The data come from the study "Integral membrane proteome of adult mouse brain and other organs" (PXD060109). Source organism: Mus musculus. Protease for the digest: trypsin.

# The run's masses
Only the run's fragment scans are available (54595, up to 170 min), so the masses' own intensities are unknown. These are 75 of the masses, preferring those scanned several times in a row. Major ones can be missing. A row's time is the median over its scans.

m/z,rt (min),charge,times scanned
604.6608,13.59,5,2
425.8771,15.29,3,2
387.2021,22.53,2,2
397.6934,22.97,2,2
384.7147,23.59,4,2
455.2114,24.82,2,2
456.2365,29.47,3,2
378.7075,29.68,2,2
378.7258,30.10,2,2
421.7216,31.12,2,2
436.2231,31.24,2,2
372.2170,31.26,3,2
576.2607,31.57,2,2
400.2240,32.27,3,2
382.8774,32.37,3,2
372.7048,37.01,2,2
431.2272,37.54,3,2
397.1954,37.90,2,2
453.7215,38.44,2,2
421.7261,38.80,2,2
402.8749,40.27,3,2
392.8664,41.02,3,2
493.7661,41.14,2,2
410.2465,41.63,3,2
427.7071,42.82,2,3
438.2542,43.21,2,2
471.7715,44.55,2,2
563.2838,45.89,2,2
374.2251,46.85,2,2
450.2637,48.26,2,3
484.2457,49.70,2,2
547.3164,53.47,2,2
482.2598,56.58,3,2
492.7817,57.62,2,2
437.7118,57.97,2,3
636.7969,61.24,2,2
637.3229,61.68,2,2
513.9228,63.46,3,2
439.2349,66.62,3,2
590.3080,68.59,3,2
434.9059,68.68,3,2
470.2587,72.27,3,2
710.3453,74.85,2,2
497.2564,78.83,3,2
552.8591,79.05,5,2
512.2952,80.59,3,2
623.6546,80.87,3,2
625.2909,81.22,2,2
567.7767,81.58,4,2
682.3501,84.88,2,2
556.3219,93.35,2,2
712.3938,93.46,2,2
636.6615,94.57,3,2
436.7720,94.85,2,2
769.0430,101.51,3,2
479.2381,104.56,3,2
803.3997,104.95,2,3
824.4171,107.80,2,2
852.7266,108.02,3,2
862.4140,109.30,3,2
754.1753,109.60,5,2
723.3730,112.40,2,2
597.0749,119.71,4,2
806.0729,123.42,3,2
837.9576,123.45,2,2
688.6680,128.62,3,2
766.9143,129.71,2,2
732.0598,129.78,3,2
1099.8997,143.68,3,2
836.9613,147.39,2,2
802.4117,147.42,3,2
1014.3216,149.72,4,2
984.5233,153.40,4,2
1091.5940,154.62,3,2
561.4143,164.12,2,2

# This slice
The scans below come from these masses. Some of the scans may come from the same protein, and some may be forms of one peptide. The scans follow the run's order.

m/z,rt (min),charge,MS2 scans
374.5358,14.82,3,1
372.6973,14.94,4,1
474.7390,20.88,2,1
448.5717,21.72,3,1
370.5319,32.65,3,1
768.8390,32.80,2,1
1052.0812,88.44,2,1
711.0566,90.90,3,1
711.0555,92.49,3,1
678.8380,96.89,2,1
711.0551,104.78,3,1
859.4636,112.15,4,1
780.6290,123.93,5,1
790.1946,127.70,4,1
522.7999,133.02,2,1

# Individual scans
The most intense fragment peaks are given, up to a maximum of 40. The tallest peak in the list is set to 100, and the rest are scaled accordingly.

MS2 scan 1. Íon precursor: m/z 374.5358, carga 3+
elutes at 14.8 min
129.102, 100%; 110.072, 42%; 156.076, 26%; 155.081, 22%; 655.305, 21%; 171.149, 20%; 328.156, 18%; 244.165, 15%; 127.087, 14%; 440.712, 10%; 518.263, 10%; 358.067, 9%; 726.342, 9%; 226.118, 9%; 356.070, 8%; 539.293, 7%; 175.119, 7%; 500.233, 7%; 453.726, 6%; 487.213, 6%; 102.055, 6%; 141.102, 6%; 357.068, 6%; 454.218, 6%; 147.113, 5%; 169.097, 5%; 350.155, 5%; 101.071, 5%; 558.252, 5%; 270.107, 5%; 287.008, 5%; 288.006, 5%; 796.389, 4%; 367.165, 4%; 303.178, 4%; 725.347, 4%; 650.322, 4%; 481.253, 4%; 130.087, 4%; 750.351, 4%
Peak identities: 156.076 (y(1)), 350.155 (y(3)), 487.213 (y(4)), 558.252 (y(5)), 655.305 (y(6)), 328.156 (y(6)++), 726.342 (y(7)), 440.712 (y(9)++), 141.102 (b(3)-H2O++), 226.118 (internal-GPA), 500.233 (internal-PAHGH), 110.072 (imm(H))
Top candidate: LKGPAPAHGHH 99%
From: ATP synthase F(0) complex subunit j, mitochondrial (Atp5mj, P56379)

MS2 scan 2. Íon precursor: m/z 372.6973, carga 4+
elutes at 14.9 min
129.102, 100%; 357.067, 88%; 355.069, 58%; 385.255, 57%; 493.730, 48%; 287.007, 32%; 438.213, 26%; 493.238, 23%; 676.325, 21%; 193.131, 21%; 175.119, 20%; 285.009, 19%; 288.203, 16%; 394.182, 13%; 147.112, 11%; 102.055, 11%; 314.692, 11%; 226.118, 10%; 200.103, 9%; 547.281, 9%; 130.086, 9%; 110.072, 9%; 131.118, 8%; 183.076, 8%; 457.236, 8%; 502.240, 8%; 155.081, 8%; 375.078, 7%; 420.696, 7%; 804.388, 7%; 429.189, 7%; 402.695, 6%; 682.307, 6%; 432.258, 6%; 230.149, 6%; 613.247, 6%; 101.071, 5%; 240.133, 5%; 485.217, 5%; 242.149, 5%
Peak identities: 175.119 (y(1)), 288.203 (y(2)), 385.255 (y(3)), 193.131 (y(3)++), 314.692 (y(5)++), 230.149 (b(2)), 102.055 (imm(E))
Top candidate: TKEEEKDDKPIR 90%
From: 26S proteasome regulatory subunit 7 (Psmc2, P46471)

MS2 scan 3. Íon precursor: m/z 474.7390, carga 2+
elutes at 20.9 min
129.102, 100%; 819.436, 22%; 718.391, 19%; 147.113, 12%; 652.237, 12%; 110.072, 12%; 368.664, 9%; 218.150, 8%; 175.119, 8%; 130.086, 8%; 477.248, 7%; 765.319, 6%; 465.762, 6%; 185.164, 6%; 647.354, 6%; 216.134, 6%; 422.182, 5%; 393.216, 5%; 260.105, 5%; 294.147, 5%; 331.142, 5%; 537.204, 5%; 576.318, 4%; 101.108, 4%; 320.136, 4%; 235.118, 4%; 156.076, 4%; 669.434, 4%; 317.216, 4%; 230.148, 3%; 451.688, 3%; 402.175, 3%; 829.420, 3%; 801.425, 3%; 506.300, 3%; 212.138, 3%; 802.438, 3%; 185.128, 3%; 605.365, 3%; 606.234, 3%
Peak identities: nothing assigned
Top candidate: unassigned
Seems to contain ions of: KTAAVC(cam)VAK, 2+, precursor 474.27. Ions: 147.113 (y(1)), 218.150 (y(2)), 230.148 (b(2)), 317.216 (y(3)), 477.248 (y(4)), 576.318 (y(5)), 647.354 (y(6)), 718.391 (y(7)), 801.425 (b(8)), 819.436 (y(8))

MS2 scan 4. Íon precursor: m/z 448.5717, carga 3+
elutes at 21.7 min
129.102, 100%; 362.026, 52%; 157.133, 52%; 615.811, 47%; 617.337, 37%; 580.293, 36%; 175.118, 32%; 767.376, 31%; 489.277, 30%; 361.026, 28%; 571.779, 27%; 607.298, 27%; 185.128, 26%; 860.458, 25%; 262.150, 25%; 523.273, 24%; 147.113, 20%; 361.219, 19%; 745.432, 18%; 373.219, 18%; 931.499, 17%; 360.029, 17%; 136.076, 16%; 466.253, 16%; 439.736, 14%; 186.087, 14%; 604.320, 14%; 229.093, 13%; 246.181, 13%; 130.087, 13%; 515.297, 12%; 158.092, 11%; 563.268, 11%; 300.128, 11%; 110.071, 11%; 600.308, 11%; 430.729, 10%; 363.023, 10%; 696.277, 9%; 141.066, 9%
Peak identities: 175.118 (y(1)), 262.150 (y(2)), 361.219 (y(3)), 489.277 (y(4)), 617.337 (y(5)), 745.432 (y(6)), 373.219 (y(6)++), 860.458 (y(7)), 430.729 (y(7)++), 931.499 (y(8)), 466.253 (y(8)++), 523.273 (y(9)++), 580.293 (y(10)++), 615.811 (y(11)++), 185.128 (b(2)), 158.092 (y(1)-NH3), 600.308 (y(5)-NH3), 571.779 (y(10)-NH3++), 607.298 (y(11)-NH3++), 157.133 (a(2)), 186.087 (internal-AN), 229.093 (internal-NN), 300.128 (internal-ANN)
Top candidate: LANNADKQQVSR 99%
From: Transmembrane and coiled-coil domains protein 2 (Tmcc2, Q80W04)

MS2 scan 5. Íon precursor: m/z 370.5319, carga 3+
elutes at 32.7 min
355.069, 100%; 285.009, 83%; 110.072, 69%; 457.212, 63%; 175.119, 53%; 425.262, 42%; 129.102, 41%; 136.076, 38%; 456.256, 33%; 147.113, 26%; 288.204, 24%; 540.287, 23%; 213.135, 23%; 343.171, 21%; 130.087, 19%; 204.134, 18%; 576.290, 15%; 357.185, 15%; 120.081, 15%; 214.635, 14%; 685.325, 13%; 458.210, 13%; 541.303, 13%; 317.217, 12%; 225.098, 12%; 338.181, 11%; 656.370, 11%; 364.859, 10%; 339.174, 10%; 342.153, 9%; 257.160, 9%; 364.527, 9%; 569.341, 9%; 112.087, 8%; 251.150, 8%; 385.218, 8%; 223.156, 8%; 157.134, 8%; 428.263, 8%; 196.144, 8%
Peak identities: 175.119 (y(1)), 288.204 (y(2)), 425.262 (y(3)), 213.135 (y(3)++), 540.287 (y(4)), 343.171 (b(3)), 457.212 (b(4)), 685.325 (b(6)), 364.527 (prec-H2O+++), 364.859 (prec-NH3+++), 110.072 (imm(H)), 112.087 (imm(R-NH3))
Top candidate: RGENLDHLR 99%
From: Vesicle-associated membrane protein 8 (Vamp8, O70404)

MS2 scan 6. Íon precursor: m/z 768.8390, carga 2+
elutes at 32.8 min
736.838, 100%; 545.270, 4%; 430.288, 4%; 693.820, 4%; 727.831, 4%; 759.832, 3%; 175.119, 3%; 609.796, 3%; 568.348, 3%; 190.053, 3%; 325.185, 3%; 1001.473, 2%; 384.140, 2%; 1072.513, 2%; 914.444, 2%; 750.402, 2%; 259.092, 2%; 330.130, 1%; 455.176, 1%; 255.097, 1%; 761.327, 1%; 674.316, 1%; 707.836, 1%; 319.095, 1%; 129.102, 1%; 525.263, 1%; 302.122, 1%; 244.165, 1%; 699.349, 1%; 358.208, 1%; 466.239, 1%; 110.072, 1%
Peak identities: 175.119 (y(1)), 430.288 (y(3)), 466.239 (y(9)++), 545.270 (y(11)++), 609.796 (y(12)++), 674.316 (y(13)++), 190.053 (b(1)), 319.095 (b(2)), 699.349 (y(6)-NH3), 914.444 (y(9)-NH3), 1001.473 (y(10)-NH3), 1072.513 (y(11)-NH3), 255.097 (b(2)-CH4SO), 384.140 (b(3)-CH4SO), 455.176 (b(4)-CH4SO), 736.838 (prec-CH4SO++), 759.832 (prec-H2O++)
Top candidate: (ac)-M(ox)EEASGSAGNDRVR 90%
From: Vesicle-associated membrane protein 8 (Vamp8, O70404)

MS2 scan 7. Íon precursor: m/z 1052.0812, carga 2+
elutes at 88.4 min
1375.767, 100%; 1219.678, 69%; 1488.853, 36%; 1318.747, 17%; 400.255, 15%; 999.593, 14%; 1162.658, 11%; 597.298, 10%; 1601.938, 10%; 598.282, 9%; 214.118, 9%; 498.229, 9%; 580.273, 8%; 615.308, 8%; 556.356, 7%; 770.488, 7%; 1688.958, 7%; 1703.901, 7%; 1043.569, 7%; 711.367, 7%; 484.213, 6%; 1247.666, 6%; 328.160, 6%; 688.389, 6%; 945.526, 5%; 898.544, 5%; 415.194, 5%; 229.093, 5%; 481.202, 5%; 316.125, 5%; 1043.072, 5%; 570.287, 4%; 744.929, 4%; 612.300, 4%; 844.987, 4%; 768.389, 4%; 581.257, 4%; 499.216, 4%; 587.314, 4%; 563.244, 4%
Peak identities: 400.255 (y(4)), 556.356 (y(5)), 770.488 (y(7)), 898.544 (y(8)), 999.593 (y(9)), 1162.658 (y(10)), 1219.678 (y(11)), 1318.747 (y(12)), 1375.767 (y(13)), 688.389 (y(13)++), 1488.853 (y(14)), 744.929 (y(14)++), 1601.938 (y(15)), 1688.958 (y(16)), 844.987 (y(16)++), 945.526 (y(18)++), 214.118 (b(2)), 328.160 (b(3)), 415.194 (b(4)), 615.308 (b(6)), 1703.901 (b(16)), 484.213 (b(5)-H2O), 597.298 (b(6)-H2O), 598.282 (b(6)-NH3), 711.367 (b(7)-NH3), 768.389 (b(8)-NH3), 587.314 (a(6)), 1043.072 (prec-H2O++), 1043.569 (prec-NH3++), 229.093 (internal-NN), 316.125 (internal-NNS)
Top candidate: VNNSSLIGVGYTQTLRPGVK 99%
From: Non-selective voltage-gated ion channel VDAC2 (Vdac2, Q60930)

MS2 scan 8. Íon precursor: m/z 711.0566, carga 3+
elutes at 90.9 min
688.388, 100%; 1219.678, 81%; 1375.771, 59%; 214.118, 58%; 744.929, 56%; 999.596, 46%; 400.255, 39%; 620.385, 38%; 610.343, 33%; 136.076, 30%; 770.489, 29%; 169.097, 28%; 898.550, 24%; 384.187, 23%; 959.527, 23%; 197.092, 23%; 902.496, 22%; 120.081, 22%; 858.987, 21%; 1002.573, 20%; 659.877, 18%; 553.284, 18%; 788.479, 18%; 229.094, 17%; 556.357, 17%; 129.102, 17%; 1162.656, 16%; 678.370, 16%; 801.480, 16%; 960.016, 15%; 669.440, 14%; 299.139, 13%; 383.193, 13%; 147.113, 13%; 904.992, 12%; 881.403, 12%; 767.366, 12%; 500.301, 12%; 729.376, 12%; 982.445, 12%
Against scan 7, this peptide measures about 28.00 Da heavier. Recurring here: scan 7's y(7), y(8), y(9), y(10), y(11), y(13), y(13)++ and y(14)++. Moved by the same mass, divided by the ion's charge: scan 7's y(16)++ to 858.987, y(18)++ to 959.527.
Peak identities: 147.113 (y(1)), 400.255 (y(4)), 556.357 (y(5)), 669.440 (y(6)), 770.489 (y(7)), 898.550 (y(8)), 999.596 (y(9)), 500.301 (y(9)++), 1162.656 (y(10)), 1219.678 (y(11)), 610.343 (y(11)++), 659.877 (y(12)++), 1375.771 (y(13)), 688.388 (y(13)++), 744.929 (y(14)++), 801.480 (y(15)++), 858.987 (y(16)++), 902.496 (y(17)++), 959.527 (y(18)++), 214.118 (b(2)), 129.102 (y(1)-H2O), 197.092 (b(2)-NH3), 229.094 (internal-NN), 136.076 (imm(Y))
Top candidate: VNNSS(fo)LIGVGYTQTLRPGVK 85%; other 15%
From: Non-selective voltage-gated ion channel VDAC2 (Vdac2, Q60930)

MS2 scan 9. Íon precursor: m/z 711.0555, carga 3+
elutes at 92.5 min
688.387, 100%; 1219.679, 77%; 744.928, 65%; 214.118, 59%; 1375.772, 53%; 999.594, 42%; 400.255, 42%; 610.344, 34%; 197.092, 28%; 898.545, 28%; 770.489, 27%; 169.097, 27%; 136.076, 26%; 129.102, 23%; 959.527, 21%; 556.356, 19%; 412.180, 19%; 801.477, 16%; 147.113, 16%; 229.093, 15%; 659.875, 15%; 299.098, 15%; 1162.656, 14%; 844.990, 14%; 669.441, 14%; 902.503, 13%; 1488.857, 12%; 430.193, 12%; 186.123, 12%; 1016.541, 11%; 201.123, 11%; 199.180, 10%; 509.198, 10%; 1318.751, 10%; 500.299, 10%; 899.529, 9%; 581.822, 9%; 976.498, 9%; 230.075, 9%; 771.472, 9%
The same precursor as scan 8, but 2 min later. A modification may sit on another residue here, which would move the fragments between the two sites. The peaks in common include that scan's y(11)++, y(12)++, y(13), y(13)++, y(14)++, y(15)++, y(17)++ and y(18)++.
Peak identities: 147.113 (y(1)), 400.255 (y(4)), 556.356 (y(5)), 669.441 (y(6)), 770.489 (y(7)), 898.545 (y(8)), 999.594 (y(9)), 500.299 (y(9)++), 1162.656 (y(10)), 1219.679 (y(11)), 610.344 (y(11)++), 1318.751 (y(12)), 659.875 (y(12)++), 1375.772 (y(13)), 688.387 (y(13)++), 1488.857 (y(14)), 744.928 (y(14)++), 801.477 (y(15)++), 844.990 (y(16)++), 902.503 (y(17)++), 959.527 (y(18)++), 1016.541 (y(19)++), 214.118 (b(2)), 129.102 (y(1)-H2O), 197.092 (b(2)-NH3), 186.123 (a(2)), 201.123 (internal-SL), 229.093 (internal-NN), 230.075 (internal-NS(fo)), 430.193 (internal-NS(fo)SL), 136.076 (imm(Y))
Top candidate: VNNS(fo)SLIGVGYTQTLRPGVK 85%; other 15%
From: Non-selective voltage-gated ion channel VDAC2 (Vdac2, Q60930)

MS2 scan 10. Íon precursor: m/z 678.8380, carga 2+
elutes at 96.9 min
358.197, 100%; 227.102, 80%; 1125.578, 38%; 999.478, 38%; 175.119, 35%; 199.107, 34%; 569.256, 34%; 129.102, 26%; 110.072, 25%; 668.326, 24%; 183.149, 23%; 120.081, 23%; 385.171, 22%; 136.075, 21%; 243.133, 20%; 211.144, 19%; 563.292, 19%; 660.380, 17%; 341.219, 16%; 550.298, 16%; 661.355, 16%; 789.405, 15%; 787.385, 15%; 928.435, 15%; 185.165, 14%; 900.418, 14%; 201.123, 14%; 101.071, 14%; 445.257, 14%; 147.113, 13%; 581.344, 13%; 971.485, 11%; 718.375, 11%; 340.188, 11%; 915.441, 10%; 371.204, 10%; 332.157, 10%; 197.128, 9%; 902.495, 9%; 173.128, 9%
Peak identities: 358.197 (y(3)), 197.128 (b(2)), 668.326 (b(7)), 928.435 (b(9)), 999.478 (b(10)), 243.133 (y(2)-H2O), 340.188 (y(3)-H2O), 971.485 (a(10)), 332.157 (internal-PYA), 385.171 (internal-PTGE), 569.256 (internal-PSPTGE), 136.075 (imm(Y))
Top candidate: VPSPTGEPYAPEL 90%
From: Molybdate-anion transporter (Mfsd5, Q921Y4)

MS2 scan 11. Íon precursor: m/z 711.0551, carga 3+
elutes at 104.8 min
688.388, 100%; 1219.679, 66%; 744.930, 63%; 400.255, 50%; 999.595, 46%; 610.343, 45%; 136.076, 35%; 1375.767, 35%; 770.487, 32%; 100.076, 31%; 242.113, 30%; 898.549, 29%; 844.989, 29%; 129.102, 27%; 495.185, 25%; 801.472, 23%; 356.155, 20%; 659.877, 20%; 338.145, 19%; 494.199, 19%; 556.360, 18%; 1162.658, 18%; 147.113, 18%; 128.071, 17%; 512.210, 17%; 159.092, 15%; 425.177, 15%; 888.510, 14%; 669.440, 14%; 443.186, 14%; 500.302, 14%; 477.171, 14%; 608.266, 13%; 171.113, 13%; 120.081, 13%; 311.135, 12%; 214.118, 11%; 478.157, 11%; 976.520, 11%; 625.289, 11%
The same precursor as scan 9, but 12 min later. A modification may sit on another residue here, which would move the fragments between the two sites. Recurring here: scan 9's y(11), y(11)++, y(12)++, y(13), y(13)++, y(14)++, y(15)++ and y(16)++.
Peak identities: 147.113 (y(1)), 400.255 (y(4)), 556.360 (y(5)), 669.440 (y(6)), 770.487 (y(7)), 898.549 (y(8)), 999.595 (y(9)), 500.302 (y(9)++), 1162.658 (y(10)), 1219.679 (y(11)), 610.343 (y(11)++), 659.877 (y(12)++), 1375.767 (y(13)), 688.388 (y(13)++), 744.930 (y(14)++), 801.472 (y(15)++), 844.989 (y(16)++), 888.510 (y(17)++), 128.071 (b(1)), 242.113 (b(2)), 356.155 (b(3)), 443.186 (b(4)), 129.102 (y(1)-H2O), 338.145 (b(3)-H2O), 425.177 (b(4)-H2O), 512.210 (b(5)-H2O), 625.289 (b(6)-H2O), 100.076 (a(1)), 214.118 (a(2)), 171.113 (internal-IG), 136.076 (imm(Y))
Top candidate: (fo)-VNNSSLIGVGYTQTLRPGVK 90%
From: Non-selective voltage-gated ion channel VDAC2 (Vdac2, Q60930)

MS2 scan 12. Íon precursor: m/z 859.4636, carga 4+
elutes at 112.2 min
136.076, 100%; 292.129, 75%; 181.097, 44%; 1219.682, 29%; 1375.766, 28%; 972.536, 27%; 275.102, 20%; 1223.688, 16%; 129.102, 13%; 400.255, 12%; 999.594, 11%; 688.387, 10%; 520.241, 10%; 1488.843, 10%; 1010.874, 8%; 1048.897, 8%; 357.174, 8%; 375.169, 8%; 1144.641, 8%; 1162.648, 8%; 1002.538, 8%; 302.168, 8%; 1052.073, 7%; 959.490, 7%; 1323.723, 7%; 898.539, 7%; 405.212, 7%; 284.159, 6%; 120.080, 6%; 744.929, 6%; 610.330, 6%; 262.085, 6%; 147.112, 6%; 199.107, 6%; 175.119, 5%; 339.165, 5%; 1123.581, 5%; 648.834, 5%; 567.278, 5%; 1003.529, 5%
Against scan 7, this peptide measures about 1331.68 Da heavier. The peaks in common include that scan's y(8), y(9), y(10), y(11), y(13), y(13)++, y(14) and y(14)++.
Peak identities: 147.112 (y(1)), 400.255 (y(4)), 898.539 (y(8)), 999.594 (y(9)), 1162.648 (y(10)), 1219.682 (y(11)), 1375.766 (y(13)), 688.387 (y(13)++), 1488.843 (y(14)), 744.929 (y(14)++), 1002.538 (y(19)++), 1052.073 (y(20)++), 1144.641 (y(21)++), 1223.688 (y(23)++), 1323.723 (y(25)++), 972.536 (y(28)+++), 1010.874 (y(29)+++), 292.129 (b(2)), 405.212 (b(3)), 520.241 (b(4)), 129.102 (y(1)-H2O), 275.102 (b(2)-NH3), 181.097 (internal-PT-H2O), 199.107 (internal-PT), 357.174 (internal-QLD), 136.076 (imm(Y))
Top candidate: YQLDPTASISAK(cam)VNNSSLIGVGYTQTLRPGVK 70%; other 30%
From: Non-selective voltage-gated ion channel VDAC2 (Vdac2, Q60930), if the peptide is right

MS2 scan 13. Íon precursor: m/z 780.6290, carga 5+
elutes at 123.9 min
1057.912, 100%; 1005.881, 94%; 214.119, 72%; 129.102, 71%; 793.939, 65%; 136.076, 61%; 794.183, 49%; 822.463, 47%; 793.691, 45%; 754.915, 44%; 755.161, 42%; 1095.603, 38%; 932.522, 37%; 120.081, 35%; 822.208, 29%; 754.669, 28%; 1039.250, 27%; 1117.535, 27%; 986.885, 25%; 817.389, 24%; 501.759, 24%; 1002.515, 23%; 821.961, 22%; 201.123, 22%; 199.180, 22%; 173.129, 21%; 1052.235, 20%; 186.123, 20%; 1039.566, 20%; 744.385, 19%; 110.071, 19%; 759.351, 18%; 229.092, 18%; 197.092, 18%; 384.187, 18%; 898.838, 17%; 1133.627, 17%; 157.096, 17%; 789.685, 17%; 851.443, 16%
Peak identities: 817.389 (y(8)), 1002.515 (y(10)), 501.759 (y(10)++), 1117.535 (y(11)), 744.385 (y(15)++), 851.443 (y(17)++), 822.463 (y(24)+++), 898.838 (y(26)+++), 932.522 (y(27)+++), 986.885 (y(28)+++), 1005.881 (y(29)+++), 1057.912 (y(31)+++), 1095.603 (y(32)+++), 214.119 (b(2)), 129.102 (y(1)-H2O), 197.092 (b(2)-NH3), 186.123 (a(2)), 157.096 (internal-GV), 173.129 (internal-SL-CO), 201.123 (internal-SL), 229.092 (internal-NN), 110.071 (imm(H)), 120.081 (imm(F)), 136.076 (imm(Y))
Top candidate: VNNSSLIGVGYTQTLRPGVKLTLSALVDGKSFNAGGHK 90%
From: Non-selective voltage-gated ion channel VDAC2 (Vdac2, Q60930)

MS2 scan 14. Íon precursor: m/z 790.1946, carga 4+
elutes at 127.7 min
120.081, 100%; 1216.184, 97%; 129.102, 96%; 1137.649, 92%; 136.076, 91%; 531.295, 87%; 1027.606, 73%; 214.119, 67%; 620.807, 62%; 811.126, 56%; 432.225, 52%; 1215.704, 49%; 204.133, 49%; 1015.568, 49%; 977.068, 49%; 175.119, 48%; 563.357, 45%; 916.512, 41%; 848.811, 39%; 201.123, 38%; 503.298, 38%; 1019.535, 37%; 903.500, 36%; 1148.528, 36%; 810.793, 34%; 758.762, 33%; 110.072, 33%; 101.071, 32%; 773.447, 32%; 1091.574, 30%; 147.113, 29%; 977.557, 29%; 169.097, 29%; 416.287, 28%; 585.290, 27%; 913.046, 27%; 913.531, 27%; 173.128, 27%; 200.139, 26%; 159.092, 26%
Peak identities: 147.113 (y(1)), 204.133 (y(2)), 903.500 (y(9)), 913.046 (y(17)++), 977.068 (y(18)++), 1027.606 (y(19)++), 1137.649 (y(21)++), 758.762 (y(21)+++), 1215.704 (y(23)++), 810.793 (y(23)+++), 214.119 (b(2)), 129.102 (y(1)-H2O), 101.071 (imm(Q)), 136.076 (imm(Y)), 811.126 (y(23)+++ isotope)
Top candidate: VNNSSLIGVGYTQTLRPGVK(cam)LTLSALVDGK 35%; other 65%
From: Non-selective voltage-gated ion channel VDAC2 (Vdac2, Q60930), if the peptide is right

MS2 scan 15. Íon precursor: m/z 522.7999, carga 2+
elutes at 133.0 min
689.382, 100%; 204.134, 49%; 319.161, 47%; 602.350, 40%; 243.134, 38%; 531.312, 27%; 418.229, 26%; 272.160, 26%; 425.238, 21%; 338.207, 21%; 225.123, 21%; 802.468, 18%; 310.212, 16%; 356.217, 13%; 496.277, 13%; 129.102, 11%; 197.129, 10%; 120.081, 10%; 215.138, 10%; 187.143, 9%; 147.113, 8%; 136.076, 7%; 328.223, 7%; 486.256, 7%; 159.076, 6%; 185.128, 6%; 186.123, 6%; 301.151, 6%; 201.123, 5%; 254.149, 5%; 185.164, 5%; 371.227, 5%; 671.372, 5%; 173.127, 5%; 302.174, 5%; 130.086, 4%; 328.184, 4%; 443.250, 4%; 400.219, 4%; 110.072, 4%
Peak identities: 147.113 (y(1)), 204.134 (y(2)), 319.161 (y(3)), 418.229 (y(4)), 531.312 (y(5)), 602.350 (y(6)), 689.382 (y(7)), 802.468 (y(8)), 243.134 (b(2)), 356.217 (b(3)), 443.250 (b(4)), 129.102 (y(1)-H2O), 130.086 (y(1)-NH3), 186.123 (y(2)-H2O), 301.151 (y(3)-H2O), 400.219 (y(4)-H2O), 671.372 (y(7)-H2O), 225.123 (b(2)-H2O), 338.207 (b(3)-H2O), 425.238 (b(4)-H2O), 496.277 (b(5)-H2O), 215.138 (a(2)), 328.223 (a(3)), 159.076 (internal-SA), 173.127 (internal-LS-CO), 185.128 (internal-AL), 201.123 (internal-LS), 254.149 (internal-LSA-H2O), 272.160 (internal-LSA), 328.184 (internal-LVD), 371.227 (internal-SALV)
Top candidate: (fo)-LTLSALVDGK 90%
From: Non-selective voltage-gated ion channel VDAC2 (Vdac2, Q60930)

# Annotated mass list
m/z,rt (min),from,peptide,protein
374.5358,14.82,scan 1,LKGPAPAHGHH,Atp5mj
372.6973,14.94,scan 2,TKEEEKDDKPIR,Psmc2
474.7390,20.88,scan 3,unassigned,-
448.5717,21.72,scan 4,LANNADKQQVSR,Tmcc2
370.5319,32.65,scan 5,RGENLDHLR,Vamp8
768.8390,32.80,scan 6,(ac)-M(ox)EEASGSAGNDRVR,Vamp8
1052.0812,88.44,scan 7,VNNSSLIGVGYTQTLRPGVK,Vdac2
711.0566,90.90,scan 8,VNNSS(fo)LIGVGYTQTLRPGVK,Vdac2
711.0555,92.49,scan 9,VNNS(fo)SLIGVGYTQTLRPGVK,Vdac2
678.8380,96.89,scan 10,VPSPTGEPYAPEL,Mfsd5
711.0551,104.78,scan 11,(fo)-VNNSSLIGVGYTQTLRPGVK,Vdac2
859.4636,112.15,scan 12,YQLDPTASISAK(cam)VNNSSLIGVGYTQTLRPGVK (uncertain),"Vdac2, if the peptide is right"
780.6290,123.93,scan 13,VNNSSLIGVGYTQTLRPGVKLTLSALVDGKSFNAGGHK,Vdac2
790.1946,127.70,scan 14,VNNSSLIGVGYTQTLRPGVK(cam)LTLSALVDGK (only a guess),"Vdac2, if the peptide is right"
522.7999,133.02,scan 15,(fo)-LTLSALVDGK,Vdac2

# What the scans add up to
- Scans 5 and 6: 2 peptides of Vesicle-associated membrane protein 8 (Vamp8, O70404). These scans cover residues 1-14 and 37-45 of its 101 residues.
- Scans 7, 8, 9, 11, 13 and 15: 3 peptides of Non-selective voltage-gated ion channel VDAC2 (Vdac2, Q60930). These scans cover residues 249-286 of its 295 residues. Scans 12 and 14 may belong here too.